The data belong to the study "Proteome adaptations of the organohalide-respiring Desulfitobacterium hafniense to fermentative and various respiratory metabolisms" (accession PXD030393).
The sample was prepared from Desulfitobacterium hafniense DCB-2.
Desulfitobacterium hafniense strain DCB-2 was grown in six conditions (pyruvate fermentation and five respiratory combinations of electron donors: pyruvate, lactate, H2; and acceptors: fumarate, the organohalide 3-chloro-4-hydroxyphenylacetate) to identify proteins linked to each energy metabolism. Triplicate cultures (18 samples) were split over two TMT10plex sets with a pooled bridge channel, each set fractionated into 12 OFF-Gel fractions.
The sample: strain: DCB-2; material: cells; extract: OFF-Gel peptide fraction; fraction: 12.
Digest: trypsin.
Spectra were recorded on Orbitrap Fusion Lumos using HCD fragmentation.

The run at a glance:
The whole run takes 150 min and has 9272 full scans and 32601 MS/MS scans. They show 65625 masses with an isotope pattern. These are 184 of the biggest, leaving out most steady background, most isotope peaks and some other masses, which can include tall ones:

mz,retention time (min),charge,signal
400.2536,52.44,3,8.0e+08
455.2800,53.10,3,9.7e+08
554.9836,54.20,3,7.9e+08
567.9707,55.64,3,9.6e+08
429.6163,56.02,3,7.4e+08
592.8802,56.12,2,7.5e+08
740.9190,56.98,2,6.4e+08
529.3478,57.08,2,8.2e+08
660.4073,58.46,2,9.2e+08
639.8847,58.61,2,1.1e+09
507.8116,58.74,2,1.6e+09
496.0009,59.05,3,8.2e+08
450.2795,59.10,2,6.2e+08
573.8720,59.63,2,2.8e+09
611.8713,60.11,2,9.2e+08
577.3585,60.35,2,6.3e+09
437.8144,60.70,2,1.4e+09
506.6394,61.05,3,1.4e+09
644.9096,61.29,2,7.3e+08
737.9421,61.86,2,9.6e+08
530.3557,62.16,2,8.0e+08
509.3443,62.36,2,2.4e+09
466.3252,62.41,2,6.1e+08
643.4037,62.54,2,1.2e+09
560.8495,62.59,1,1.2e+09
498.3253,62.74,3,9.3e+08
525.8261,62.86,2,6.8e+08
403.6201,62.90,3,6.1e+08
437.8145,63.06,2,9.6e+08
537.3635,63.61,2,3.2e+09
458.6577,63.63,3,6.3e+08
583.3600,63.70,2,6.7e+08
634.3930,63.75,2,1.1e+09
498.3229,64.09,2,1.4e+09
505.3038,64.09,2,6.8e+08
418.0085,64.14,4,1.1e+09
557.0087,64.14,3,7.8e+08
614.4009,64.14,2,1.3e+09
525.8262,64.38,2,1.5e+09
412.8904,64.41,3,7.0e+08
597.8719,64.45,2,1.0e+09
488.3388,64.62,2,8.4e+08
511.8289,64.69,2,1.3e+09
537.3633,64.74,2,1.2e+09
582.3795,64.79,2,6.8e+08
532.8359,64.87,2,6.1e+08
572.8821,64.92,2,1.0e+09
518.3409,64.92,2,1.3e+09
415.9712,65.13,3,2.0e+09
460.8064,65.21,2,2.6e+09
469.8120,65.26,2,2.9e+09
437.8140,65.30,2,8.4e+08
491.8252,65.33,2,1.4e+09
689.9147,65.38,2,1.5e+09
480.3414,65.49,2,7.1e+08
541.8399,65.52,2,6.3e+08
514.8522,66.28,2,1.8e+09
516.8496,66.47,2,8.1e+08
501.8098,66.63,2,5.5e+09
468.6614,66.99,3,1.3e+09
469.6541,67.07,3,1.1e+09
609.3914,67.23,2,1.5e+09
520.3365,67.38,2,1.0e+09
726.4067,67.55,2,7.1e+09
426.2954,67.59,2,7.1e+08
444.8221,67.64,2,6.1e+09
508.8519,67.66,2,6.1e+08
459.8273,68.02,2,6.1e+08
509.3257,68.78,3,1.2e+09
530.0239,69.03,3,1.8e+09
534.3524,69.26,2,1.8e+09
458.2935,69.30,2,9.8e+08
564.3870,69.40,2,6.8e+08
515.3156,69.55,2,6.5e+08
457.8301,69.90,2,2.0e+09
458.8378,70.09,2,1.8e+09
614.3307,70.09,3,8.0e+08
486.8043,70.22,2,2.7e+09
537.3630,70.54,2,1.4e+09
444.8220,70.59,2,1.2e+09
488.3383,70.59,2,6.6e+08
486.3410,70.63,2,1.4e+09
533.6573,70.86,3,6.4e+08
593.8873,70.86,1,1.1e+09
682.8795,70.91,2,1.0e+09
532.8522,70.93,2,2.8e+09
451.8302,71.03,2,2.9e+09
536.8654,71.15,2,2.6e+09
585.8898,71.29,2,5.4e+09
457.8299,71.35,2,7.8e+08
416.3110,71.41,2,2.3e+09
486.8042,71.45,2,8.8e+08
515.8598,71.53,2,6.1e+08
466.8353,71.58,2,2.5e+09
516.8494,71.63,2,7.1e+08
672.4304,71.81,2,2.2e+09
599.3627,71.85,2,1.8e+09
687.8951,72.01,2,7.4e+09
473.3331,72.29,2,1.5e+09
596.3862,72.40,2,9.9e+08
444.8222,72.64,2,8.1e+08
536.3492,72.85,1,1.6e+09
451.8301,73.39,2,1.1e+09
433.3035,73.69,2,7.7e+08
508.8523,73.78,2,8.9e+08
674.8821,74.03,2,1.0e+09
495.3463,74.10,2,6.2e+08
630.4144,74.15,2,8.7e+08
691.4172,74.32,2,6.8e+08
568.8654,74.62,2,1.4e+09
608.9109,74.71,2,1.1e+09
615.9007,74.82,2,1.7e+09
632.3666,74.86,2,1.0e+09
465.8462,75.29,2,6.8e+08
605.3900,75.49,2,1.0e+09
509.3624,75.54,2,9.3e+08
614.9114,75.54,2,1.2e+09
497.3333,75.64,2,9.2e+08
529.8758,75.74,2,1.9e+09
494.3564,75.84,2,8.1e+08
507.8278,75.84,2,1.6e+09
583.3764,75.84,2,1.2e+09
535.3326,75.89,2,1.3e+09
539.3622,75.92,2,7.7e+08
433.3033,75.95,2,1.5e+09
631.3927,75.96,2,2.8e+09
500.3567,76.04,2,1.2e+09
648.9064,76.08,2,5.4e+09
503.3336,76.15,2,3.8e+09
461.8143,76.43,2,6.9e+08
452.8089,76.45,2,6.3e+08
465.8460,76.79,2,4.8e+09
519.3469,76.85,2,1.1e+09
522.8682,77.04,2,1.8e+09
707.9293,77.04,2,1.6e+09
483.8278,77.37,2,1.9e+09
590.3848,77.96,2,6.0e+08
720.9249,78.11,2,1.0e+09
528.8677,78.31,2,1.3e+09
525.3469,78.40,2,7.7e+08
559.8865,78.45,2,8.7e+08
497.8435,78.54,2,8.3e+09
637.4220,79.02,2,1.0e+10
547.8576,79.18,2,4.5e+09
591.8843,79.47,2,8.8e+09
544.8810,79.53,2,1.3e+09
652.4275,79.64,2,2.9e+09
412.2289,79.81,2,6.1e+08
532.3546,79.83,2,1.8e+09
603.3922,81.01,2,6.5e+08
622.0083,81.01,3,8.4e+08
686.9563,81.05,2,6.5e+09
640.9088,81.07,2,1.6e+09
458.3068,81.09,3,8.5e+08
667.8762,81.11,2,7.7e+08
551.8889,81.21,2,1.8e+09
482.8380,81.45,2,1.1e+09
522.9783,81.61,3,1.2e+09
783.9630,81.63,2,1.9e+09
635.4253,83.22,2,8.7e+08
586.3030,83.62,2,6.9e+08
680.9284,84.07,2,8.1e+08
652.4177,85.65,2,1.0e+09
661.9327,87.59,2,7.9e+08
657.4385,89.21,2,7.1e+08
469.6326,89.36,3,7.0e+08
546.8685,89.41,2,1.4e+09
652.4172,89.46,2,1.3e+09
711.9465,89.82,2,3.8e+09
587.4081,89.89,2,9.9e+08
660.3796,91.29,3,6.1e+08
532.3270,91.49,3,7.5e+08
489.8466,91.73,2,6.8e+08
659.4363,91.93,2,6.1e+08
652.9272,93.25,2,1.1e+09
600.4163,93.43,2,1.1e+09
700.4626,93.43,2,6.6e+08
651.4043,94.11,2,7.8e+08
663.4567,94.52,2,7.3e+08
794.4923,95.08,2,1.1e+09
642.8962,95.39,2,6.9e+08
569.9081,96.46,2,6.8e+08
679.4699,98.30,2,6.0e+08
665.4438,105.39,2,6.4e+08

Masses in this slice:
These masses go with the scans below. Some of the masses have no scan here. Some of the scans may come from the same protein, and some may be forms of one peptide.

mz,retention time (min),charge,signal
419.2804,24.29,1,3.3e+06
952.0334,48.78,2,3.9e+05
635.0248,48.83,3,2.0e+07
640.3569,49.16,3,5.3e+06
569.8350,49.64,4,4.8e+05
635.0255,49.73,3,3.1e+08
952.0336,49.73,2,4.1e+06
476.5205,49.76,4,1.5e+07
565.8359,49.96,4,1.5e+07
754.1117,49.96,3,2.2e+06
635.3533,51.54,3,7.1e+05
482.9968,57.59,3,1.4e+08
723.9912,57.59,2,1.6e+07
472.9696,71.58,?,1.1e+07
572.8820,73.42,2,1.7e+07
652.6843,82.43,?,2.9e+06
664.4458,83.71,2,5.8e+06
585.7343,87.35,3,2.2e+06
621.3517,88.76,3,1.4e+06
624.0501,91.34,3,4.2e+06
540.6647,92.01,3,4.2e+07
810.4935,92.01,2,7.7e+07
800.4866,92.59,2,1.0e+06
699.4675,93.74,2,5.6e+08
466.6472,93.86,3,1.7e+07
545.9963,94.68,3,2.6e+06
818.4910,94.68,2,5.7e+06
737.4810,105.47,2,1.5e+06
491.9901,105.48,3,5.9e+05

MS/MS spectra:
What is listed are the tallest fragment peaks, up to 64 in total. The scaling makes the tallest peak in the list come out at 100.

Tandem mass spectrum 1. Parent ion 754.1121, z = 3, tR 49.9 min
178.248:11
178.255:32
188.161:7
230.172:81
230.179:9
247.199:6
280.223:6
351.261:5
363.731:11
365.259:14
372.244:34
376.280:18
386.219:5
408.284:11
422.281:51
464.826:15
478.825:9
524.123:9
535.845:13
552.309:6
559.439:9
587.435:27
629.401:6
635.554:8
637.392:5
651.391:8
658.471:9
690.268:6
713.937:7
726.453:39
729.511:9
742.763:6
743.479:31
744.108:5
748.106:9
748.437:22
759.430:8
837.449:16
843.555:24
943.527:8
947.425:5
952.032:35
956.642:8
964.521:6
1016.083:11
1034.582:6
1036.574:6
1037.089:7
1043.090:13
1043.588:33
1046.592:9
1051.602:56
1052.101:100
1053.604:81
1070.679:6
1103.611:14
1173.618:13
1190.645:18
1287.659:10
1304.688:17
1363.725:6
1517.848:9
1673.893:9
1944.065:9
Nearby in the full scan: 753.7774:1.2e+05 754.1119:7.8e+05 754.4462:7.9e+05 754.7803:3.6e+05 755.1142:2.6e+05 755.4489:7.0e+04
Assignments:
* 376.280 = y1
* 743.479 = y4
* 372.244 = y4++
* 1046.592 = y7
* 1103.611 = y8
* 552.309 = y8++
* 1190.645 = y9
* 1304.688 = y10
* 1673.893 = y14
* 837.449 = y14++
* 587.435 = b1
* 658.471 = b2
* 729.511 = b3
* 365.259 = b3++
* 843.555 = b4
* 422.281 = b4++
* 956.642 = b5
* 478.825 = b5++
* 1070.679 = b6
* 535.845 = b6++
* 651.391 = b9++
* 1517.848 = b11
* 759.430 = b11++
* 629.401 = y3-NH3
* 726.453 = y4-NH3
* 363.731 = y4-NH3++
* 1173.618 = y9-NH3
* 1287.659 = y10-NH3
* 559.439 = a1
* 748.106 = prec-H2O+++
* 748.437 = prec-NH3+++
* 230.172 = cleaved tag
Candidates: {"[TMT6plex]-K[TMT6plex]AANINSGSSEPNRK[TMT6plex]": 0.99}

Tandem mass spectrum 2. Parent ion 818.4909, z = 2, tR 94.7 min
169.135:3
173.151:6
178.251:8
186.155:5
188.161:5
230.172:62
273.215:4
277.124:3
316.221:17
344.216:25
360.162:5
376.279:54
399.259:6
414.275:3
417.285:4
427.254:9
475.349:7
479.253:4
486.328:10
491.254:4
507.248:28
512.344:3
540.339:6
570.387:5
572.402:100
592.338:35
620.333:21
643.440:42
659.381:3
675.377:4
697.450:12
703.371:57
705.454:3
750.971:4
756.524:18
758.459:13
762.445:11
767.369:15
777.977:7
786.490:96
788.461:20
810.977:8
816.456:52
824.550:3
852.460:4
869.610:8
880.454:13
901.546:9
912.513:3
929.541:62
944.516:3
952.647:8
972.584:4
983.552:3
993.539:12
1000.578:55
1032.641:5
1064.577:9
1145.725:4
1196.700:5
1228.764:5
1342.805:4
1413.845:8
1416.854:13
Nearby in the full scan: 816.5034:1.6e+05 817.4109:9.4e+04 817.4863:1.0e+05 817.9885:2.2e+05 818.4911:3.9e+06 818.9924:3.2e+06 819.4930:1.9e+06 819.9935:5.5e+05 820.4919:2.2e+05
Assignments:
* 376.279 = y1
* 475.349 = y2
* 572.402 = y3
* 643.440 = y4
* 756.524 = y5
* 869.610 = y6
* 1032.641 = y7
* 1145.725 = y8
* 344.216 = b1
* 491.254 = b2
* 767.369 = b4
* 880.454 = b5
* 993.539 = b6
* 1064.577 = b7
* 1228.764 = y9-CH4SO
* 427.254 = b2-CH4SO
* 540.339 = b3-CH4SO
* 703.371 = b4-CH4SO
* 816.456 = b5-CH4SO
* 929.541 = b6-CH4SO
* 1000.578 = b7-CH4SO
* 1196.700 = b9-CH4SO
* 316.221 = a1
* 852.460 = a5
* 786.490 = prec-CH4SO++
* 230.172 = cleaved tag
Candidates: {"[TMT6plex]-NM[Oxidation]IM[Dioxidation]ILAPVK[TMT6plex]": 0.90}

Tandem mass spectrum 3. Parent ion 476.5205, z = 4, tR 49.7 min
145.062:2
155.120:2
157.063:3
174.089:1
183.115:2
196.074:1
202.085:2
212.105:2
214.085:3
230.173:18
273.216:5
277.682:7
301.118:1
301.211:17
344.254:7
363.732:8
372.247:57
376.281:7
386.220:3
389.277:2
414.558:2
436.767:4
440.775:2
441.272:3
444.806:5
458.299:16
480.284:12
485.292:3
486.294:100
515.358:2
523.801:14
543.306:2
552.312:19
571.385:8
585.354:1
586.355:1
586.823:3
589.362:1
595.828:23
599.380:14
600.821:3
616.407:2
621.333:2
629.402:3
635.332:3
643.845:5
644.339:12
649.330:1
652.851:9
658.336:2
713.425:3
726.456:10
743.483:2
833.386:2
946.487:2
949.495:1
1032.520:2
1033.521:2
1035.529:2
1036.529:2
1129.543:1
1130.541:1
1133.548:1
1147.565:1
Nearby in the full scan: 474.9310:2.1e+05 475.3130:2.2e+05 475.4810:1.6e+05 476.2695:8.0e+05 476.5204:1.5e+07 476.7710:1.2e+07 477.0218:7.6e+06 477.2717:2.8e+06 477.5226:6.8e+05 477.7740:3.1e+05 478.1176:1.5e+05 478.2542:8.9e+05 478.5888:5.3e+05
Compared with scan 1, the neutral mass is about 357.26 Da lighter. Shared peaks include that scan's y1, y4 and y8++. Shifted by that mass: scan 1's b2 to 301.211 (b1 here), b3 to 372.247 (b2 here), b4 to 486.294 (b3 here), b5 to 599.380 (b4 here), b6 to 713.425 (b5 here).
Assignments:
* 376.281 = y1
* 743.483 = y4
* 436.767 = y5++
* 480.284 = y6++
* 523.801 = y7++
* 552.312 = y8++
* 595.828 = y9++
* 652.851 = y10++
* 301.211 = b1
* 372.247 = b2
* 486.294 = b3
* 599.380 = b4
* 713.425 = b5
* 515.358 = y2-NH3
* 629.402 = y3-NH3
* 726.456 = y4-NH3
* 363.732 = y4-NH3++
* 543.306 = y8-H2O++
* 586.823 = y9-H2O++
* 643.845 = y10-H2O++
* 644.339 = y10-NH3++
* 273.216 = a1
* 344.254 = a2
* 458.299 = a3
* 571.385 = a4
* 145.062 = internal SG
* 174.089 = internal NS-CO
* 202.085 = internal NS
* 212.105 = internal PN
* 230.173 = cleaved tag
Candidates: {"[TMT6plex]-AANINSGSSEPNRK[TMT6plex]": 0.99}

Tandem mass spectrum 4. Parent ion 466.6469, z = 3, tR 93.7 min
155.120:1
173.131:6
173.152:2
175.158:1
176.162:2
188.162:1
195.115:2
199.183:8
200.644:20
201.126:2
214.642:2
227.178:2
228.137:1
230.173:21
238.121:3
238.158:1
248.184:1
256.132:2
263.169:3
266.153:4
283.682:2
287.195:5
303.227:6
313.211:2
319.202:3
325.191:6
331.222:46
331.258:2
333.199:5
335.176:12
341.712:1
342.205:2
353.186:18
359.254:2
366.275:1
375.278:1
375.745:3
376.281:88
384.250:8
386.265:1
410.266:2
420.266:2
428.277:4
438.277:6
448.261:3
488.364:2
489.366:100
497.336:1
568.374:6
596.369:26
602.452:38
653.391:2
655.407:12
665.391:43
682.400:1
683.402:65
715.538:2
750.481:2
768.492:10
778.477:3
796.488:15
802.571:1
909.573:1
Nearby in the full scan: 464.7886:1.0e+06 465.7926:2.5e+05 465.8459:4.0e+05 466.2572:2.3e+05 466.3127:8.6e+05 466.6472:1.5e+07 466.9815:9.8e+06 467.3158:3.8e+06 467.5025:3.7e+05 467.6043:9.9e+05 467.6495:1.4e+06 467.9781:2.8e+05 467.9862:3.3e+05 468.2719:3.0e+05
Assignments:
* 376.281 = y1
* 489.366 = y2
* 602.452 = y3
* 715.538 = y4
* 802.571 = y5
* 331.222 = b1
* 428.277 = b2
* 596.369 = b4
* 683.402 = b5
* 796.488 = b6
* 909.573 = b7
* 359.254 = y1-NH3
* 410.266 = b2-H2O
* 665.391 = b5-H2O
* 778.477 = b6-H2O
* 303.227 = a1
* 497.336 = a3
* 568.374 = a4
* 655.407 = a5
* 768.492 = a6
* 173.131 = internal SI-CO
* 195.115 = internal PP
* 199.183 = internal IL-CO
* 201.126 = internal SI
* 227.178 = internal IL
* 238.121 = internal PAS-H2O
* 256.132 = internal PAS
* 266.153 = internal PPA
* 353.186 = internal PPAS
* 230.173 = cleaved tag
Candidates: {"[TMT6plex]-TPPASILLK[TMT6plex]": 0.99}

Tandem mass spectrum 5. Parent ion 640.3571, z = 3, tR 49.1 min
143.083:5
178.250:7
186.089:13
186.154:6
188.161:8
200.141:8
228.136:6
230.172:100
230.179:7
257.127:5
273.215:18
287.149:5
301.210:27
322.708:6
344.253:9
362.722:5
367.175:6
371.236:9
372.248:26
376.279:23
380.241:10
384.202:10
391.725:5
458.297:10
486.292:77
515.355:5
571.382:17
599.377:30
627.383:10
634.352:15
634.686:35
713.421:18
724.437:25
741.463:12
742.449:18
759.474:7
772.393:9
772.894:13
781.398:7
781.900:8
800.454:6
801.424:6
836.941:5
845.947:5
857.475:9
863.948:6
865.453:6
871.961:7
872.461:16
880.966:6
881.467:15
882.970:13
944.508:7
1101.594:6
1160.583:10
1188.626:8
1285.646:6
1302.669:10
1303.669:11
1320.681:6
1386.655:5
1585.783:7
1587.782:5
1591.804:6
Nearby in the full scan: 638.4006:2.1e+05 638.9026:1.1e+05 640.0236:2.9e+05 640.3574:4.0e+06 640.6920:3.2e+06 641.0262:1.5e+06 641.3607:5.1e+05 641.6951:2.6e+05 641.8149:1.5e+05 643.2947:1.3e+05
Compared with scan 3, the neutral mass is about 16.00 Da heavier. Recurring here: scan 3's b1, b2, b3, b4, b5 and y1. Shifted by that mass: that scan's y4 to 759.474.
Assignments:
* 376.279 = y1
* 759.474 = y4
* 380.241 = y4++
* 1320.681 = y10
* 301.210 = b1
* 372.248 = b2
* 486.292 = b3
* 599.377 = b4
* 713.421 = b5
* 800.454 = b6
* 857.475 = b7
* 944.508 = b8
* 1160.583 = b10
* 772.393 = b13++
* 515.355 = y2-NH3
* 741.463 = y4-H2O
* 742.449 = y4-NH3
* 1101.594 = y8-H2O
* 1188.626 = y9-H2O
* 1302.669 = y10-H2O
* 273.215 = a1
* 344.253 = a2
* 458.297 = a3
* 571.382 = a4
* 634.352 = prec-H2O+++
* 634.686 = prec-NH3+++
* 186.089 = internal AN
* 200.141 = internal NI-CO
* 228.136 = internal NI
* 384.202 = internal P[Oxidation]NR
* 230.172 = cleaved tag
* 772.894 = b13++ M+1
* 1303.669 = y10-H2O M+1
Candidates: {"[TMT6plex]-AANINSGSSEP[Oxidation]NRK[TMT6plex]": 0.75}

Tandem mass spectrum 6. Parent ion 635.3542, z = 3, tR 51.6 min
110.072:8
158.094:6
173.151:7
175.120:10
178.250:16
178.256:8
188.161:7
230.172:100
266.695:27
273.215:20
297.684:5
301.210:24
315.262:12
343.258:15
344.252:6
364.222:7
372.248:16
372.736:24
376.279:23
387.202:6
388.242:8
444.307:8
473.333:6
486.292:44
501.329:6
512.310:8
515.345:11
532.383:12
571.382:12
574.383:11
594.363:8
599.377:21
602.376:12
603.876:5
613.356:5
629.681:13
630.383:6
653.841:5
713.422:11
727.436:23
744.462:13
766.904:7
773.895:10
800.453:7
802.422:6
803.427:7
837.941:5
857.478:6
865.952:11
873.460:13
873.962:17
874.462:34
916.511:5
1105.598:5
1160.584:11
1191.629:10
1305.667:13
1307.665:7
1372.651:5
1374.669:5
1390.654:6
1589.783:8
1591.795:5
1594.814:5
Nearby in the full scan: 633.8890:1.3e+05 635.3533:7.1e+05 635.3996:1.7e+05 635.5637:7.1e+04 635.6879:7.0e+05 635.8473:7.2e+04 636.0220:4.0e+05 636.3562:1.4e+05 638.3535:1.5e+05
Against scan 3, the neutral mass is about 0.99 Da heavier. Shared peaks include scan 3's b1, b2, b3, b4, b5 and y1. Moved by the same mass: that scan's y4 to 744.462.
Assignments:
* 376.279 = y1
* 532.383 = y2
* 266.695 = y2++
* 744.462 = y4
* 372.736 = y4++
* 1191.629 = y9
* 1305.667 = y10
* 766.904 = y12++
* 802.422 = y13++
* 301.210 = b1
* 372.248 = b2
* 486.292 = b3
* 599.377 = b4
* 713.422 = b5
* 800.453 = b6
* 857.478 = b7
* 1160.584 = b10
* 630.383 = y3-NH3
* 727.436 = y4-NH3
* 364.222 = y4-NH3++
* 273.215 = a1
* 344.252 = a2
* 571.382 = a4
* 629.681 = prec-NH3+++
* 230.172 = cleaved tag
Candidates: {"[TMT6plex]-AANINSGSSEPN[Deamidated]RK[TMT6plex]": 0.99}

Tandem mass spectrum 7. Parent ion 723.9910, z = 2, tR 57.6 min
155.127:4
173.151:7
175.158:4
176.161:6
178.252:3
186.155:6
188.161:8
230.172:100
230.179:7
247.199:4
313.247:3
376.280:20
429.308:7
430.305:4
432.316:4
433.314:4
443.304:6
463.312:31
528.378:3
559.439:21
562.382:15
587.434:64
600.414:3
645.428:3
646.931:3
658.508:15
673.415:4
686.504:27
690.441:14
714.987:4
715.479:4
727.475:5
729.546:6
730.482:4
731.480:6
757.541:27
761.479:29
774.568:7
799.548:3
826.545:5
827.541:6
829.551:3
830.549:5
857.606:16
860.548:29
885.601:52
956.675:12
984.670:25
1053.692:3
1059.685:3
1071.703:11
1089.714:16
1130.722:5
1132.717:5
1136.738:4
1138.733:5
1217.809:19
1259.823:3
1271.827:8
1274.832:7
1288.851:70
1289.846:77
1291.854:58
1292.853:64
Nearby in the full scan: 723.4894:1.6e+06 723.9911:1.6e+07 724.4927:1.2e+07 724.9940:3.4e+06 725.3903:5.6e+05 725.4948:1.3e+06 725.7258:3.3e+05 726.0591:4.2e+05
Assignments:
* 376.280 = y1
* 463.312 = y2
* 562.382 = y3
* 690.441 = y4
* 761.479 = y5
* 860.548 = y6
* 587.434 = b1
* 686.504 = b2
* 757.541 = b3
* 885.601 = b4
* 443.304 = b4++
* 984.670 = b5
* 1071.703 = b6
* 673.415 = y4-NH3
* 1053.692 = b6-H2O
* 559.439 = a1
* 658.508 = a2
* 729.546 = a3
* 857.606 = a4
* 956.675 = a5
* 714.987 = prec-H2O++
* 715.479 = prec-NH3++
* 230.172 = cleaved tag
Candidates: {"[TMT6plex]-K[TMT6plex]VAQVSK[TMT6plex]": 0.99}

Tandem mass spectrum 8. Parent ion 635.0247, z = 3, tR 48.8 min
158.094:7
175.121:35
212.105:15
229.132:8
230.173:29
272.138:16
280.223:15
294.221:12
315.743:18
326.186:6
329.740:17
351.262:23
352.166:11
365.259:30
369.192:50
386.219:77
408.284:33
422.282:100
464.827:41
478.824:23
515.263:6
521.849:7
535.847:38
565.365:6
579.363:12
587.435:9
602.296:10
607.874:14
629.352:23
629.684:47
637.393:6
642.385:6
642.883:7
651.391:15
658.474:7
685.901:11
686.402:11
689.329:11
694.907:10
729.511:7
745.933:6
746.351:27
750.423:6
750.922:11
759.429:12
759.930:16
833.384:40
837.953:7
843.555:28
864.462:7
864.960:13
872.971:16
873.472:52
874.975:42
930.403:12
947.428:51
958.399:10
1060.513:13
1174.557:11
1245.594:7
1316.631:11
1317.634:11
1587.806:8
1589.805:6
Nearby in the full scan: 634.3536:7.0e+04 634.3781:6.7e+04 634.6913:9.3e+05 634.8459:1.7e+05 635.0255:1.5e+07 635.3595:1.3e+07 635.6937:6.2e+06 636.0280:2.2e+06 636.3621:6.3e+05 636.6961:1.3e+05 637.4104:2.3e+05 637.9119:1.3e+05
Compared with scan 1, the neutral mass is about 357.26 Da lighter. Recurring here: that scan's b3, b3++, b4, b4++, b5++, b6++, b9++ and b11++. Shifted by that mass: scan 1's y4 to 386.219 (y3 here), y7 to 689.329 (y6 here), y8 to 746.351 (y7 here), y9 to 833.384 (y8 here), y10 to 947.428 (y9 here).
Assignments:
* 175.121 = y1
* 386.219 = y3
* 515.263 = y4
* 602.296 = y5
* 689.329 = y6
* 746.351 = y7
* 833.384 = y8
* 947.428 = y9
* 1060.513 = y10
* 1174.557 = y11
* 1245.594 = y12
* 1316.631 = y13
* 587.435 = b1
* 294.221 = b1++
* 658.474 = b2
* 329.740 = b2++
* 729.511 = b3
* 365.259 = b3++
* 843.555 = b4
* 422.282 = b4++
* 478.824 = b5++
* 535.847 = b6++
* 579.363 = b7++
* 607.874 = b8++
* 651.391 = b9++
* 694.907 = b10++
* 759.429 = b11++
* 158.094 = y1-NH3
* 272.138 = y2-NH3
* 369.192 = y3-NH3
* 930.403 = y9-NH3
* 642.385 = b9-H2O++
* 642.883 = b9-NH3++
* 685.901 = b10-H2O++
* 750.423 = b11-H2O++
* 750.922 = b11-NH3++
* 629.352 = prec-NH3+++
* 212.105 = internal PN
* 230.173 = cleaved tag
* 629.684 = prec-NH3+++ M+1
* 686.402 = b10-H2O++ M+1
* 759.930 = b11++ M+1
* 1317.634 = y13 M+1
Candidates: {"[TMT6plex]-K[TMT6plex]AANINSGSSEPNR": 0.99}

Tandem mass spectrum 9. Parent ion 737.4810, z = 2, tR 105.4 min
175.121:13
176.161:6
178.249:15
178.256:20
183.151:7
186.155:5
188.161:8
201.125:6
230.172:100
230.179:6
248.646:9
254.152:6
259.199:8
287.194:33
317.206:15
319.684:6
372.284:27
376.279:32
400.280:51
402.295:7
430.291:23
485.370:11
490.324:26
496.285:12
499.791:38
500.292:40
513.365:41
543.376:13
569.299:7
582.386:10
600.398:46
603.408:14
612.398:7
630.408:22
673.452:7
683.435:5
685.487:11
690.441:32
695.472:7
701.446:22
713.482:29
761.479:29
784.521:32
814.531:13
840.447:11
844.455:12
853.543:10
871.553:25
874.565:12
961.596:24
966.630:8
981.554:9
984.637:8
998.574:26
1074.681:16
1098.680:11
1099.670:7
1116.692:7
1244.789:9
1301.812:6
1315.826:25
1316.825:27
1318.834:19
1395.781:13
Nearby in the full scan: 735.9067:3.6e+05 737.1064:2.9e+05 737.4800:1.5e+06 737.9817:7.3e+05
Assignments:
* 376.279 = y1
* 490.324 = y2
* 603.408 = y3
* 690.441 = y4
* 761.479 = y5
* 874.565 = y6
* 961.596 = y7
* 1074.681 = y8
* 287.194 = b1
* 400.280 = b2
* 513.365 = b3
* 600.398 = b4
* 713.482 = b5
* 784.521 = b6
* 871.553 = b7
* 984.637 = b8
* 1098.680 = b9
* 582.386 = b4-H2O
* 695.472 = b5-H2O
* 853.543 = b7-H2O
* 966.630 = b8-H2O
* 259.199 = a1
* 372.284 = a2
* 485.370 = a3
* 685.487 = a5
* 201.125 = internal LS
* 230.172 = cleaved tag
Candidates: {"[TMT6plex]-GLLSLASLNK[TMT6plex]": 0.99}

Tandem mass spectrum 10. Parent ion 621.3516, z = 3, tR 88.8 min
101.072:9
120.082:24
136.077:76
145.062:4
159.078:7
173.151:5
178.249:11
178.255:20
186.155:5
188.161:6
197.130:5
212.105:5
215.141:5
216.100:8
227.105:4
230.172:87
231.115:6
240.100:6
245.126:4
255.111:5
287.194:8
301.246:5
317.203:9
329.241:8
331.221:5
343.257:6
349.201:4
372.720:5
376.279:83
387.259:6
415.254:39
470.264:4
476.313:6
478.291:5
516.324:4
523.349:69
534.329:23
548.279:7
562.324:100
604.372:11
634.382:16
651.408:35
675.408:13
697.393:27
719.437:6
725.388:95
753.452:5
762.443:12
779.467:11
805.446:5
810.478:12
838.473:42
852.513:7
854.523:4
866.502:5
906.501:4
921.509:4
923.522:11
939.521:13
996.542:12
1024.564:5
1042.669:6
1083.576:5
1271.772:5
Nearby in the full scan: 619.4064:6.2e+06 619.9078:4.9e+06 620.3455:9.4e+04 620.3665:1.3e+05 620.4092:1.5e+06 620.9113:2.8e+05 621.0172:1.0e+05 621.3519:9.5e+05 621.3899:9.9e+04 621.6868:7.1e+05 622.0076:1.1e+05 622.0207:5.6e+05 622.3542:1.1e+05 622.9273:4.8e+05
Assignments:
* 376.279 = y1
* 523.349 = y2
* 651.408 = y3
* 779.467 = y4
* 866.502 = y5
* 923.522 = y6
* 1024.564 = y7
* 287.194 = b1
* 415.254 = b2
* 562.324 = b3
* 725.388 = b4
* 838.473 = b5
* 939.521 = b6
* 996.542 = b7
* 1083.576 = b8
* 634.382 = y3-NH3
* 762.443 = y4-NH3
* 906.501 = y6-NH3
* 921.509 = b6-H2O
* 387.259 = a2
* 534.329 = a3
* 697.393 = a4
* 810.478 = a5
* 145.062 = internal GS
* 159.078 = internal TG
* 197.130 = internal LT-H2O
* 215.141 = internal LT
* 216.100 = internal SQ
* 101.072 = Q immonium
* 120.082 = F immonium
* 136.077 = Y immonium
* 230.172 = cleaved tag
Candidates: {"[TMT6plex]-GQFYLTGSQQFK[TMT6plex]": 0.99}

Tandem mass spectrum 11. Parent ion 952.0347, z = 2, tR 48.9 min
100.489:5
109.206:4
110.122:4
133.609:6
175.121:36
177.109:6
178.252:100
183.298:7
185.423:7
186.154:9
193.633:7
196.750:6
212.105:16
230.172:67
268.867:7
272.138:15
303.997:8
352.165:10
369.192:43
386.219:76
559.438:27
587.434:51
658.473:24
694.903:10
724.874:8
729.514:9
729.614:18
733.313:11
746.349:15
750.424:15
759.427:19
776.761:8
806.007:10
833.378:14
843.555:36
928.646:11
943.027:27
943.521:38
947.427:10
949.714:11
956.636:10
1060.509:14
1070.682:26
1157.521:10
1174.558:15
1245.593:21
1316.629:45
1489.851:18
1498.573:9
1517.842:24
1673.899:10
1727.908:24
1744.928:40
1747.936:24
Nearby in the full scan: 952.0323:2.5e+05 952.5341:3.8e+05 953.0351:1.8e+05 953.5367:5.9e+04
Same neutral mass as scan 8, at another charge and at about the same time. Shared peaks include that scan's y3, y7, y8, y9, y10, y11, y12 and y13.
Assignments:
* 175.121 = y1
* 386.219 = y3
* 746.349 = y7
* 833.378 = y8
* 947.427 = y9
* 1060.509 = y10
* 1174.558 = y11
* 1245.593 = y12
* 1316.629 = y13
* 587.434 = b1
* 658.473 = b2
* 729.514 = b3
* 843.555 = b4
* 956.636 = b5
* 1070.682 = b6
* 694.903 = b10++
* 1517.842 = b11
* 759.427 = b11++
* 272.138 = y2-NH3
* 369.192 = y3-NH3
* 1157.521 = y11-NH3
* 750.424 = b11-H2O++
* 559.438 = a1
* 928.646 = a5
* 1489.851 = a11
* 943.027 = prec-H2O++
* 943.521 = prec-NH3++
* 212.105 = internal PN
* 230.172 = cleaved tag
Candidates: {"[TMT6plex]-K[TMT6plex]AANINSGSSEPNR": 0.99}

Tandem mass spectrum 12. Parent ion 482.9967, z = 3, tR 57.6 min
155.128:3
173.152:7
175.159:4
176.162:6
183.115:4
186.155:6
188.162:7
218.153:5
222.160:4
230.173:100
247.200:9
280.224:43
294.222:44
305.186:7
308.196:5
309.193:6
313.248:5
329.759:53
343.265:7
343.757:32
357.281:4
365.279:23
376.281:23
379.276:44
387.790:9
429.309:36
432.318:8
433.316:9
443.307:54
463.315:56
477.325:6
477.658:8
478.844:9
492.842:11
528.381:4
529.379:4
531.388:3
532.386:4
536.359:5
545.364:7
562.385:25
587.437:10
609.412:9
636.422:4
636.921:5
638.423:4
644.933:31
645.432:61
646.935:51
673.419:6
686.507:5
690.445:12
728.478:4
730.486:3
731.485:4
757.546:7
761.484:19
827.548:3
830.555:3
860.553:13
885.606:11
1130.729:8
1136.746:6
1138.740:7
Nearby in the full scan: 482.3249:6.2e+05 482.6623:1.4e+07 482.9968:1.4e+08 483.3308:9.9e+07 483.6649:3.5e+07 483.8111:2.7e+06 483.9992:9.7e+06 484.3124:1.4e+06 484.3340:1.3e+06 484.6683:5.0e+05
Same neutral mass as scan 7, in a different charge state and at about the same time. The peaks in common include that scan's b4, b4++, y1, y2, y3, y4, y5 and y6.
Assignments:
* 376.281 = y1
* 463.315 = y2
* 562.385 = y3
* 690.445 = y4
* 761.484 = y5
* 860.553 = y6
* 587.437 = b1
* 294.222 = b1++
* 686.507 = b2
* 343.757 = b2++
* 757.546 = b3
* 379.276 = b3++
* 885.606 = b4
* 443.307 = b4++
* 492.842 = b5++
* 536.359 = b6++
* 673.419 = y4-NH3
* 477.325 = prec-NH3+++
* 230.173 = cleaved tag
* 477.658 = prec-NH3+++ M+1
Candidates: {"[TMT6plex]-K[TMT6plex]VAQVSK[TMT6plex]": 0.99}

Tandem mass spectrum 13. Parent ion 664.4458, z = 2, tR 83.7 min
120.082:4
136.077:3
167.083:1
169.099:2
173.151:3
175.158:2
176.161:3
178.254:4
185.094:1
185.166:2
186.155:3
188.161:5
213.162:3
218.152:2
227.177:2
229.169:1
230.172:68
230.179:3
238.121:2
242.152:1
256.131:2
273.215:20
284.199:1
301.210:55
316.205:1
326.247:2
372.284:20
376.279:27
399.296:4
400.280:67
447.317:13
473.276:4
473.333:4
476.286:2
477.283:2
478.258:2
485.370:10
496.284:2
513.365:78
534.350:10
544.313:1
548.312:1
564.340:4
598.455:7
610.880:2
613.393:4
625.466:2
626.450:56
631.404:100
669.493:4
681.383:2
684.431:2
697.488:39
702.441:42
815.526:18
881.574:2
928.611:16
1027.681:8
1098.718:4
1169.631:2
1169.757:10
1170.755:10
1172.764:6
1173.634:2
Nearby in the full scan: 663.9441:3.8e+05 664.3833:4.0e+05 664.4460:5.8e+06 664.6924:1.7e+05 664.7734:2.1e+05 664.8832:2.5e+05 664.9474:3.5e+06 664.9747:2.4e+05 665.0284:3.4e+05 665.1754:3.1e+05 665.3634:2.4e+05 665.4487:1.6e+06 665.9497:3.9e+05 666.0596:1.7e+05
Assignments:
* 376.279 = y1
* 447.317 = y2
* 534.350 = y3
* 631.404 = y4
* 316.205 = y4++
* 702.441 = y5
* 815.526 = y6
* 928.611 = y7
* 1027.681 = y8
* 301.210 = b1
* 400.280 = b2
* 513.365 = b3
* 626.450 = b4
* 697.488 = b5
* 881.574 = b7
* 613.393 = y4-H2O
* 684.431 = y5-H2O
* 273.215 = a1
* 372.284 = a2
* 485.370 = a3
* 598.455 = a4
* 669.493 = a5
* 167.083 = internal PS-H2O
* 169.099 = internal AP
* 185.094 = internal PS
* 185.166 = internal VL-CO
* 213.162 = internal VL
* 227.177 = internal LL
* 238.121 = internal APS-H2O
* 256.131 = internal APS
* 326.247 = internal VLL
* 230.172 = cleaved tag
Candidates: {"[TMT6plex]-AVLLAPSAK[TMT6plex]": 0.99}

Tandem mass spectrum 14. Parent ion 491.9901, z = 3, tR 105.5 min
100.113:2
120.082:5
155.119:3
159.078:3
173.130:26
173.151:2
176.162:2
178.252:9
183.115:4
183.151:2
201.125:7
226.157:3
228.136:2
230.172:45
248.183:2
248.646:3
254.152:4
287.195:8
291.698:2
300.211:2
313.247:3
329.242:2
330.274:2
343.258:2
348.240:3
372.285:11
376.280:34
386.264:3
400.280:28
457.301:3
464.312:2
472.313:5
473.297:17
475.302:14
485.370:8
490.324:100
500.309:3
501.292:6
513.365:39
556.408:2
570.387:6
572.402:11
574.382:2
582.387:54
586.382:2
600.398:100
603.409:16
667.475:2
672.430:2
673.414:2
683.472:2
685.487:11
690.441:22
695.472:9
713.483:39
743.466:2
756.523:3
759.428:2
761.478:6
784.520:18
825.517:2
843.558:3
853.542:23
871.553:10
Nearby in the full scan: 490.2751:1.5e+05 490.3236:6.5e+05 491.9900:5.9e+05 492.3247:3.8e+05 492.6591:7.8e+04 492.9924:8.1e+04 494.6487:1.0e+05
The same neutral mass as scan 9, at another charge and at about the same time. The peaks in common include that scan's b5, b6, b7, y1, y2, y3, y4 and y5.
Assignments:
* 376.280 = y1
* 490.324 = y2
* 603.409 = y3
* 690.441 = y4
* 761.478 = y5
* 287.195 = b1
* 400.280 = b2
* 513.365 = b3
* 600.398 = b4
* 713.483 = b5
* 784.520 = b6
* 871.553 = b7
* 472.313 = y2-H2O
* 473.297 = y2-NH3
* 586.382 = y3-NH3
* 672.430 = y4-H2O
* 673.414 = y4-NH3
* 743.466 = y5-H2O
* 582.387 = b4-H2O
* 695.472 = b5-H2O
* 853.542 = b7-H2O
* 372.285 = a2
* 485.370 = a3
* 572.402 = a4
* 685.487 = a5
* 756.523 = a6
* 843.558 = a7
* 159.078 = internal AS
* 173.130 = internal LS-CO
* 183.115 = internal LS-H2O
* 201.125 = internal LS
* 228.136 = internal LN
* 230.172 = cleaved tag
Candidates: {"[TMT6plex]-GLLSLASLNK[TMT6plex]": 0.99}

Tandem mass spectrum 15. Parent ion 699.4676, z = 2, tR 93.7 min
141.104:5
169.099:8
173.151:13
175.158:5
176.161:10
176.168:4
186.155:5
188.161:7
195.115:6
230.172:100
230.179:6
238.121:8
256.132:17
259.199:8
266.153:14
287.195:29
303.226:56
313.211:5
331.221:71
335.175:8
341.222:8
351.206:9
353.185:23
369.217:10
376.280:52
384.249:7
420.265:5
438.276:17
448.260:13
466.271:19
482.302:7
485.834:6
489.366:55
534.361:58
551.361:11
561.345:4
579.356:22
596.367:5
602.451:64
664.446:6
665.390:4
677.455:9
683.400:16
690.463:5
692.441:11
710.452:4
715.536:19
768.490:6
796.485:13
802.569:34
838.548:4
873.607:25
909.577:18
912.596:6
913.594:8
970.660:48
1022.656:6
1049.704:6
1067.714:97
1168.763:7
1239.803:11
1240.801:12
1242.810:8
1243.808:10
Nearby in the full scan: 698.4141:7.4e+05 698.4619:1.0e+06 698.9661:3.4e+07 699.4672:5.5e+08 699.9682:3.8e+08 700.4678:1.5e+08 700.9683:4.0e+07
The same neutral mass as scan 4, at another charge and at about the same time. Shared peaks include scan 4's b5, b6, b7, y1, y2, y3, y4 and y5.
Assignments:
* 376.280 = y1
* 489.366 = y2
* 602.451 = y3
* 715.536 = y4
* 802.569 = y5
* 873.607 = y6
* 970.660 = y7
* 485.834 = y7++
* 1067.714 = y8
* 534.361 = y8++
* 331.221 = b1
* 596.367 = b4
* 683.400 = b5
* 796.485 = b6
* 909.577 = b7
* 1022.656 = b8
* 1049.704 = y8-H2O
* 665.390 = b5-H2O
* 303.226 = a1
* 768.490 = a6
* 690.463 = prec-H2O++
* 141.104 = internal PA-CO
* 169.099 = internal PA
* 195.115 = internal PP
* 238.121 = internal PAS-H2O
* 256.132 = internal PAS
* 266.153 = internal PPA
* 353.185 = internal PPAS
* 369.217 = internal PASI
* 466.271 = internal PPASI
* 482.302 = internal PASIL
* 579.356 = internal PPASIL
* 230.172 = cleaved tag
Candidates: {"[TMT6plex]-TPPASILLK[TMT6plex]": 0.99}

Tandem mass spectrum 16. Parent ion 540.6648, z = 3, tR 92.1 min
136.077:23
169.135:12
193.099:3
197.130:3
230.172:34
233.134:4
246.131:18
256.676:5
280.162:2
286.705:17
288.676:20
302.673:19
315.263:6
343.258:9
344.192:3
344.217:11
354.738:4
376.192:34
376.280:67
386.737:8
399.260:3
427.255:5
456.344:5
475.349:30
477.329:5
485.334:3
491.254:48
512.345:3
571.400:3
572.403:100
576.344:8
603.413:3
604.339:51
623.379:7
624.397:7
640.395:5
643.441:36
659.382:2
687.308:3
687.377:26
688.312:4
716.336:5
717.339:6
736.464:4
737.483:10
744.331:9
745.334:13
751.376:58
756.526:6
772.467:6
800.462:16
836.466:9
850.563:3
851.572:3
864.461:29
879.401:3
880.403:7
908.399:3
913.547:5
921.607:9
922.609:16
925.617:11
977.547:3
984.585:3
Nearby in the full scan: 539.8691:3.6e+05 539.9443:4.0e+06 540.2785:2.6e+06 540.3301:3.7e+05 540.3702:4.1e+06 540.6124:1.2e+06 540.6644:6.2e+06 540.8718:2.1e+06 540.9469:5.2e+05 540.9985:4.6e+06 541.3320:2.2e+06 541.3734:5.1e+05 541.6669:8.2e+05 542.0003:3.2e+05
Relative to scan 2, the neutral mass is about 15.99 Da lighter. The peaks in common include scan 2's b1, b2, y1, y2, y3, y4 and y5. Moved by the same mass: that scan's b4 to 751.376, b5 to 864.461, b6 to 977.547.
Assignments:
* 376.280 = y1
* 475.349 = y2
* 572.403 = y3
* 286.705 = y3++
* 643.441 = y4
* 756.526 = y5
* 344.217 = b1
* 491.254 = b2
* 604.339 = b3
* 751.376 = b4
* 864.461 = b5
* 977.547 = b6
* 427.255 = b2-CH4SO
* 687.377 = b4-CH4SO
* 800.462 = b5-CH4SO
* 913.547 = b6-CH4SO
* 984.585 = b7-CH4SO
* 576.344 = a3
* 836.466 = a5
* 169.135 = internal PV-CO
* 197.130 = internal PV
* 230.172 = cleaved tag
Candidates: {"[TMT6plex]-NM[Oxidation]IM[Oxidation]ILAPVK[TMT6plex]": 0.99}

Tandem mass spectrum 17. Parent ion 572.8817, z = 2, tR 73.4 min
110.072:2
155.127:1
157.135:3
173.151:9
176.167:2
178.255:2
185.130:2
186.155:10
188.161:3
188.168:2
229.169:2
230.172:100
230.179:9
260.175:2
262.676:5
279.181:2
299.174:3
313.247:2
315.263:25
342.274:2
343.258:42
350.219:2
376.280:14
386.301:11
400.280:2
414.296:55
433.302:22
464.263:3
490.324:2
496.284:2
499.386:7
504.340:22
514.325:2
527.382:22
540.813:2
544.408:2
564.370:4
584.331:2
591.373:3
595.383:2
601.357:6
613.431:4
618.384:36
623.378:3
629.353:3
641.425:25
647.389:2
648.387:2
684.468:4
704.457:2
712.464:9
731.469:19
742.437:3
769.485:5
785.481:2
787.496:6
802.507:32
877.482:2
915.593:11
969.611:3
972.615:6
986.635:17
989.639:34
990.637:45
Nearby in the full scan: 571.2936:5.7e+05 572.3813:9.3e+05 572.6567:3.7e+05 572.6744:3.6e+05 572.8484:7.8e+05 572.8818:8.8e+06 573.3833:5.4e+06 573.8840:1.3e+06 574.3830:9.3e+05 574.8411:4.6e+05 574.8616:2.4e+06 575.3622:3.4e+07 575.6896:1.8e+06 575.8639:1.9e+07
Assignments:
* 376.280 = y1
* 433.302 = y2
* 504.340 = y3
* 618.384 = y4
* 731.469 = y5
* 802.507 = y6
* 343.258 = b1
* 414.296 = b2
* 527.382 = b3
* 641.425 = b4
* 712.464 = b5
* 769.485 = b6
* 601.357 = y4-NH3
* 785.481 = y6-NH3
* 315.263 = a1
* 386.301 = a2
* 499.386 = a3
* 613.431 = a4
* 684.468 = a5
* 564.370 = prec-NH3++
* 157.135 = internal AI-CO
* 185.130 = internal AI
* 299.174 = internal AIN
* 230.172 = cleaved tag
Candidates: {"[TMT6plex]-LAINAGK[TMT6plex]": 0.99}

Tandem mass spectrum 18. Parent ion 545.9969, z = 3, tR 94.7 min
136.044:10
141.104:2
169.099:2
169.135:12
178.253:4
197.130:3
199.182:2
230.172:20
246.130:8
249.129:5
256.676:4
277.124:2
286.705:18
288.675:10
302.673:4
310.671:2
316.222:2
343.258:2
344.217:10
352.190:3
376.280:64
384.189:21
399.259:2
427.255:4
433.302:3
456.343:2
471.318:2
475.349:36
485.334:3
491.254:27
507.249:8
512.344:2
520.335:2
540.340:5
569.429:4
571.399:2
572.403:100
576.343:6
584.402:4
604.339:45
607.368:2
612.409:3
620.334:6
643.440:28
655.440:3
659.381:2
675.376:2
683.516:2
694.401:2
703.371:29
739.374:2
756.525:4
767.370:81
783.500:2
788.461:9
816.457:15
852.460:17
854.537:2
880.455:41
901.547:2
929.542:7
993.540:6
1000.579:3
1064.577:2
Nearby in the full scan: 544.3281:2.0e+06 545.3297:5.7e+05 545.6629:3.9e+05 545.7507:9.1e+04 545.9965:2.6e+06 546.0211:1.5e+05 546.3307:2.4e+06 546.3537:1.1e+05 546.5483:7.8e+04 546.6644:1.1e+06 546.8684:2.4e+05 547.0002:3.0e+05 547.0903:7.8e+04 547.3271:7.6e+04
Same neutral mass as scan 2, in a different charge state and at about the same time. Shared peaks include scan 2's b5, b6, b7, y1, y2, y3, y4 and y5.
Assignments:
* 376.280 = y1
* 475.349 = y2
* 572.403 = y3
* 286.705 = y3++
* 643.440 = y4
* 756.525 = y5
* 344.217 = b1
* 491.254 = b2
* 604.339 = b3
* 767.370 = b4
* 880.455 = b5
* 993.540 = b6
* 1064.577 = b7
* 427.255 = b2-CH4SO
* 540.340 = b3-CH4SO
* 703.371 = b4-CH4SO
* 816.457 = b5-CH4SO
* 929.542 = b6-CH4SO
* 1000.579 = b7-CH4SO
* 316.222 = a1
* 576.343 = a3
* 739.374 = a4
* 852.460 = a5
* 141.104 = internal AP-CO
* 169.099 = internal AP
* 169.135 = internal PV-CO
* 197.130 = internal PV
* 249.129 = internal IM[Dioxidation]-CO
* 277.124 = internal IM[Dioxidation]
* 230.172 = cleaved tag
Candidates: {"[TMT6plex]-NM[Oxidation]IM[Dioxidation]ILAPVK[TMT6plex]": 0.90}

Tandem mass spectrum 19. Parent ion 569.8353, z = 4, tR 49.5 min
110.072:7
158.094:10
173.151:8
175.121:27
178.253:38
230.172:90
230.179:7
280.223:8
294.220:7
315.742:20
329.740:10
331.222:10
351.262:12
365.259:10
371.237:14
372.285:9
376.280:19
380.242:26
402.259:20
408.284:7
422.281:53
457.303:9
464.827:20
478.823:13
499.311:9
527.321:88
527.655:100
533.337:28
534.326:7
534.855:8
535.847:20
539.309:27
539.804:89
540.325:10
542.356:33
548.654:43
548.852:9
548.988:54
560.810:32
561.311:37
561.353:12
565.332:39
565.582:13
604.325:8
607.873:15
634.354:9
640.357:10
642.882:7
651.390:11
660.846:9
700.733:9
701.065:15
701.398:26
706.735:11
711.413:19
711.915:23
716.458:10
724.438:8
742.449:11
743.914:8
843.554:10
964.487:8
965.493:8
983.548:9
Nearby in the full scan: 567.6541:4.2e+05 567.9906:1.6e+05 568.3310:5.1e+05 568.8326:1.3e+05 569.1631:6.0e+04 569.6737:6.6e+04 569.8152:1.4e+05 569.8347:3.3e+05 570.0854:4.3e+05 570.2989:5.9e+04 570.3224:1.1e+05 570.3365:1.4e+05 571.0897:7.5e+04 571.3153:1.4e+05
Against scan 1, this peptide measures about 16.00 Da heavier. The peaks in common include scan 1's b3++, b4, b4++, b5++, b6++, b9++ and y1. Shifted by that mass, divided by the ion's charge: that scan's y4++ to 380.242.
Assignments:
* 376.280 = y1
* 380.242 = y4++
* 660.846 = y10++
* 294.220 = b1++
* 329.740 = b2++
* 365.259 = b3++
* 843.554 = b4
* 422.281 = b4++
* 478.823 = b5++
* 535.847 = b6++
* 607.873 = b8++
* 651.390 = b9++
* 634.354 = b14+++
* 742.449 = y4-NH3
* 642.882 = b9-NH3++
* 565.332 = prec-H2O++++
* 565.582 = prec-NH3++++
* 230.172 = cleaved tag
Candidates: {"[TMT6plex]-K[TMT6plex]AANINSGSSEP[Oxidation]NRK[TMT6plex]": 0.70}

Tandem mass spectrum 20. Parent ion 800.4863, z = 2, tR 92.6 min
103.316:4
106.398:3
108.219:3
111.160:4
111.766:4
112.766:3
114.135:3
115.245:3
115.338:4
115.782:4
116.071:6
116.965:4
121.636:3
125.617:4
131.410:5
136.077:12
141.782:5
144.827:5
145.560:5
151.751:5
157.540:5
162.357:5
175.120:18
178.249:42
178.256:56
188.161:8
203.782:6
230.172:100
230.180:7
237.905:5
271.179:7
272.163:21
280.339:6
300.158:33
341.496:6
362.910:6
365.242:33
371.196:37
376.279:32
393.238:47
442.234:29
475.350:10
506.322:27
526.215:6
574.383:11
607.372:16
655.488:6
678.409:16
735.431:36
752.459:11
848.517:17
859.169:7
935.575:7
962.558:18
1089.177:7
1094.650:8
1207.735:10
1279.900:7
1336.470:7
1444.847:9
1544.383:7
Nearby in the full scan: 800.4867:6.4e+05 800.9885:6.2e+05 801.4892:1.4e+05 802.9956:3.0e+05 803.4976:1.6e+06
Assignments:
* 376.279 = y1
* 475.350 = y2
* 752.459 = y4
* 1094.650 = y8
* 1207.735 = y9
* 393.238 = b1
* 506.322 = b2
* 607.372 = b3
* 678.409 = b4
* 735.431 = b5
* 848.517 = b6
* 962.558 = b7
* 365.242 = a1
* 136.077 = Y immonium
* 230.172 = cleaved tag
Candidates: {"[TMT6plex]-YLTAGINYVK[TMT6plex]": 0.99}

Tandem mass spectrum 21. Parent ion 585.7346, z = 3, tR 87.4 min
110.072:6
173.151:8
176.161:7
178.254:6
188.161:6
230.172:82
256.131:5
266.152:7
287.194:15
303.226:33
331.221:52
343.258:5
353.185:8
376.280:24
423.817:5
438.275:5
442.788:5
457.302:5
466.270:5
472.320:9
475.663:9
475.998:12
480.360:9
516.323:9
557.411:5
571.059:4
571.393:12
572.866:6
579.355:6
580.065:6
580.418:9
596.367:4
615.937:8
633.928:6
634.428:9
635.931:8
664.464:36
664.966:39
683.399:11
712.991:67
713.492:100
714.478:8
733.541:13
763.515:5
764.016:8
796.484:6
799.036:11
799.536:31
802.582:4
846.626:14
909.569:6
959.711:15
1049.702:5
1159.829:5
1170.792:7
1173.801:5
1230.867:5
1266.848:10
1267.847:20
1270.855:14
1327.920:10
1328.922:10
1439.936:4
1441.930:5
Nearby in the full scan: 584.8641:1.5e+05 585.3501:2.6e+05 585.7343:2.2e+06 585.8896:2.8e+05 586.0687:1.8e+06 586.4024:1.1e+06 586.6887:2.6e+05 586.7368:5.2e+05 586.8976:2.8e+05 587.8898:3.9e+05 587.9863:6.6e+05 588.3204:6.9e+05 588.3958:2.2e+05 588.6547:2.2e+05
Relative to scan 15, the neutral mass is about 357.26 Da heavier. Recurring here: scan 15's b1, b4, b5, b6, b7 and y1. Shifted by that mass: scan 15's y2 to 846.626 (y3 here), y3 to 959.711 (y4 here), y5 to 1159.829 (y6 here), y6 to 1230.867 (y7 here), y7 to 1327.920 (y8 here).
Assignments:
* 376.280 = y1
* 733.541 = y2
* 846.626 = y3
* 423.817 = y3++
* 959.711 = y4
* 480.360 = y4++
* 1159.829 = y6
* 580.418 = y6++
* 1230.867 = y7
* 615.937 = y7++
* 1327.920 = y8
* 664.464 = y8++
* 712.991 = y9++
* 475.663 = y9+++
* 331.221 = b1
* 596.367 = b4
* 683.399 = b5
* 796.484 = b6
* 909.569 = b7
* 303.226 = a1
* 256.131 = internal PAS
* 266.152 = internal PPA
* 353.185 = internal PPAS
* 466.270 = internal PPASI
* 579.355 = internal PPASIL
* 230.172 = cleaved tag
* 475.998 = y9+++ M+1
* 664.966 = y8++ M+1
* 713.492 = y9++ M+1
* 1328.922 = y8 M+1
Candidates: {"[TMT6plex]-TPPASILLK[TMT6plex]K[TMT6plex]": 0.99}

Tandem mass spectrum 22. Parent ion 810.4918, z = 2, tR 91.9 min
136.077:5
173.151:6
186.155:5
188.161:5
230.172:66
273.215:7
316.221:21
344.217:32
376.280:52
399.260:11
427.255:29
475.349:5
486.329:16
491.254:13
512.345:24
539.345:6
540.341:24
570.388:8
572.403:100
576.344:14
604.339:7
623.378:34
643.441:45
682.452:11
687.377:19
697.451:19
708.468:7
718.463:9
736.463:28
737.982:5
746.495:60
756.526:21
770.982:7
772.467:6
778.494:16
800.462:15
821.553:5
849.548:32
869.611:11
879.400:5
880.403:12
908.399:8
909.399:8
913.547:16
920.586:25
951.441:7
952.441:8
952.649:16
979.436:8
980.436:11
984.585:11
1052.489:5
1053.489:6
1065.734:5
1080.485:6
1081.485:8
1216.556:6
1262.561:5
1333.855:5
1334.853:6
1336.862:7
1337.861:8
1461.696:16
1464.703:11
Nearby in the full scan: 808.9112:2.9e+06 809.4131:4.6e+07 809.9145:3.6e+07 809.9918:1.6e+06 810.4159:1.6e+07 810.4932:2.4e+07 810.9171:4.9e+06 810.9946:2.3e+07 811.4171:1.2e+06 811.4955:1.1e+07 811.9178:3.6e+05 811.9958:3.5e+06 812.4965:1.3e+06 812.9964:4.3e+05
Same neutral mass as scan 16, at another charge and at about the same time. The peaks in common include that scan's b1, b2, b3, y1, y2, y3, y4 and y5.
Assignments:
* 376.280 = y1
* 475.349 = y2
* 572.403 = y3
* 643.441 = y4
* 756.526 = y5
* 869.611 = y6
* 344.217 = b1
* 491.254 = b2
* 604.339 = b3
* 952.649 = y7-CH4SO
* 1065.734 = y8-CH4SO
* 427.255 = b2-CH4SO
* 540.341 = b3-CH4SO
* 687.377 = b4-CH4SO
* 800.462 = b5-CH4SO
* 913.547 = b6-CH4SO
* 984.585 = b7-CH4SO
* 316.221 = a1
* 576.344 = a3
* 778.494 = prec-CH4SO++
* 230.172 = cleaved tag
Candidates: {"[TMT6plex]-NM[Oxidation]IM[Oxidation]ILAPVK[TMT6plex]": 0.99}

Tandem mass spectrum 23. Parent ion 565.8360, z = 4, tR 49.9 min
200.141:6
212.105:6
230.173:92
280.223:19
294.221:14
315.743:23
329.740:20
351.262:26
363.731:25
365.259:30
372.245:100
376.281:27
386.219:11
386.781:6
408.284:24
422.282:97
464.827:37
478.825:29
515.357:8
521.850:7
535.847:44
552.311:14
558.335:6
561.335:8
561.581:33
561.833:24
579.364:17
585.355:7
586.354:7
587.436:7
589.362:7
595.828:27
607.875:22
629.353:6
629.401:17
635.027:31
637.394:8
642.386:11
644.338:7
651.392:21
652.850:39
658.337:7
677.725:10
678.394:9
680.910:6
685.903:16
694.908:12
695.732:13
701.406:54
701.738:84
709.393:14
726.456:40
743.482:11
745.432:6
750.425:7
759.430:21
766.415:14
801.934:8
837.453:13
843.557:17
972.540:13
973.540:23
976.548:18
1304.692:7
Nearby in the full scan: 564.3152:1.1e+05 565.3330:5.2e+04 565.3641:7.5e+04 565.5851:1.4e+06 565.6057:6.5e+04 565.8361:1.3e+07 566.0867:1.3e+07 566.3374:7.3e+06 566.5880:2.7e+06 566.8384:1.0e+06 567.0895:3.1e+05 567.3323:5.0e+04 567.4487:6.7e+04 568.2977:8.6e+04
The same neutral mass as scan 1, at another charge and at about the same time. Recurring here: scan 1's b9++, b11++, y1, y4, y4++, y8++, y10 and y14++.
Assignments:
* 376.281 = y1
* 743.482 = y4
* 372.245 = y4++
* 552.311 = y8++
* 595.828 = y9++
* 1304.692 = y10
* 652.850 = y10++
* 709.393 = y11++
* 766.415 = y12++
* 801.934 = y13++
* 837.453 = y14++
* 587.436 = b1
* 294.221 = b1++
* 329.740 = b2++
* 365.259 = b3++
* 843.557 = b4
* 422.282 = b4++
* 478.825 = b5++
* 535.847 = b6++
* 579.364 = b7++
* 607.875 = b8++
* 651.392 = b9++
* 694.908 = b10++
* 759.430 = b11++
* 515.357 = y2-NH3
* 629.401 = y3-NH3
* 726.456 = y4-NH3
* 363.731 = y4-NH3++
* 644.338 = y10-NH3++
* 642.386 = b9-H2O++
* 685.903 = b10-H2O++
* 750.425 = b11-H2O++
* 561.335 = prec-H2O++++
* 561.581 = prec-NH3++++
* 212.105 = internal PN
* 230.173 = cleaved tag
* 561.833 = prec-NH3++++ M+1
Candidates: {"[TMT6plex]-K[TMT6plex]AANINSGSSEPNRK[TMT6plex]": 0.99}

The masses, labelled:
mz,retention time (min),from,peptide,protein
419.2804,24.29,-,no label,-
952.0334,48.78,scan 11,[TMT6plex]-K[TMT6plex]AANINSGSSEPNR,rplK
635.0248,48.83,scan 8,[TMT6plex]-K[TMT6plex]AANINSGSSEPNR,rplK
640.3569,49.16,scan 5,[TMT6plex]-AANINSGSSEP[Oxidation]NRK[TMT6plex] (uncertain),"rplK, if the peptide is right"
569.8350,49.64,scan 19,[TMT6plex]-K[TMT6plex]AANINSGSSEP[Oxidation]NRK[TMT6plex] (uncertain),"rplK, if the peptide is right"
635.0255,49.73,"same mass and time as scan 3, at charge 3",[TMT6plex]-AANINSGSSEPNRK[TMT6plex],rplK
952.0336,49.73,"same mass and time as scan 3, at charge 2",[TMT6plex]-AANINSGSSEPNRK[TMT6plex],rplK
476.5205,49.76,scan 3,[TMT6plex]-AANINSGSSEPNRK[TMT6plex],rplK
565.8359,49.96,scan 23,[TMT6plex]-K[TMT6plex]AANINSGSSEPNRK[TMT6plex],rplK
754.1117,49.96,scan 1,[TMT6plex]-K[TMT6plex]AANINSGSSEPNRK[TMT6plex],rplK
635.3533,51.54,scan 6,[TMT6plex]-AANINSGSSEPN[Deamidated]RK[TMT6plex],rplK
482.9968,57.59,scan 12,[TMT6plex]-K[TMT6plex]VAQVSK[TMT6plex],rplK
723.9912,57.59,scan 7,[TMT6plex]-K[TMT6plex]VAQVSK[TMT6plex],rplK
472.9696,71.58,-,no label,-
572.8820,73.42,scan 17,[TMT6plex]-LAINAGK[TMT6plex],rplK
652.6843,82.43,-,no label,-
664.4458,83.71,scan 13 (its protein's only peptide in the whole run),[TMT6plex]-AVLLAPSAK[TMT6plex],Nitroreductase (B8FS29) (rests on one peptide)
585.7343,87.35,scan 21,[TMT6plex]-TPPASILLK[TMT6plex]K[TMT6plex],rplK
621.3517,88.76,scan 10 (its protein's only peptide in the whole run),[TMT6plex]-GQFYLTGSQQFK[TMT6plex],Putative GTP-binding protein (B8FZB0) (rests on one peptide)
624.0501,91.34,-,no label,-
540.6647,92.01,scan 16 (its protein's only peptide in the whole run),[TMT6plex]-NM[Oxidation]IM[Oxidation]ILAPVK[TMT6plex],infC (rests on one peptide)
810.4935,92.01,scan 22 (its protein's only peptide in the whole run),[TMT6plex]-NM[Oxidation]IM[Oxidation]ILAPVK[TMT6plex],infC (rests on one peptide)
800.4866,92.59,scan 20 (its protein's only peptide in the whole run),[TMT6plex]-YLTAGINYVK[TMT6plex],DSY0297 (rests on one peptide)
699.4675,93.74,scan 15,[TMT6plex]-TPPASILLK[TMT6plex],rplK
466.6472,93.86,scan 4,[TMT6plex]-TPPASILLK[TMT6plex],rplK
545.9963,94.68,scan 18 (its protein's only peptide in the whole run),[TMT6plex]-NM[Oxidation]IM[Dioxidation]ILAPVK[TMT6plex],infC (rests on one peptide)
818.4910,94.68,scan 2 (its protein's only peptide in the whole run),[TMT6plex]-NM[Oxidation]IM[Dioxidation]ILAPVK[TMT6plex],infC (rests on one peptide)
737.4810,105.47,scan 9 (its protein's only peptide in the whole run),[TMT6plex]-GLLSLASLNK[TMT6plex],Orn/Lys/Arg decarboxylase major region (B8FY24) (rests on one peptide)
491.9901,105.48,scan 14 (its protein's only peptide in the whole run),[TMT6plex]-GLLSLASLNK[TMT6plex],Orn/Lys/Arg decarboxylase major region (B8FY24) (rests on one peptide)

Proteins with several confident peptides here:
- Scans 1, 3, 4, 6, 7, 8, 11, 12, 15, 17, 21 and 23: 7 peptides of Large ribosomal subunit protein uL11 (rplK, B8G1V0). These scans cover residues 11-17 and 72-102 of its 142 residues. Scans 5 and 19 may belong here too.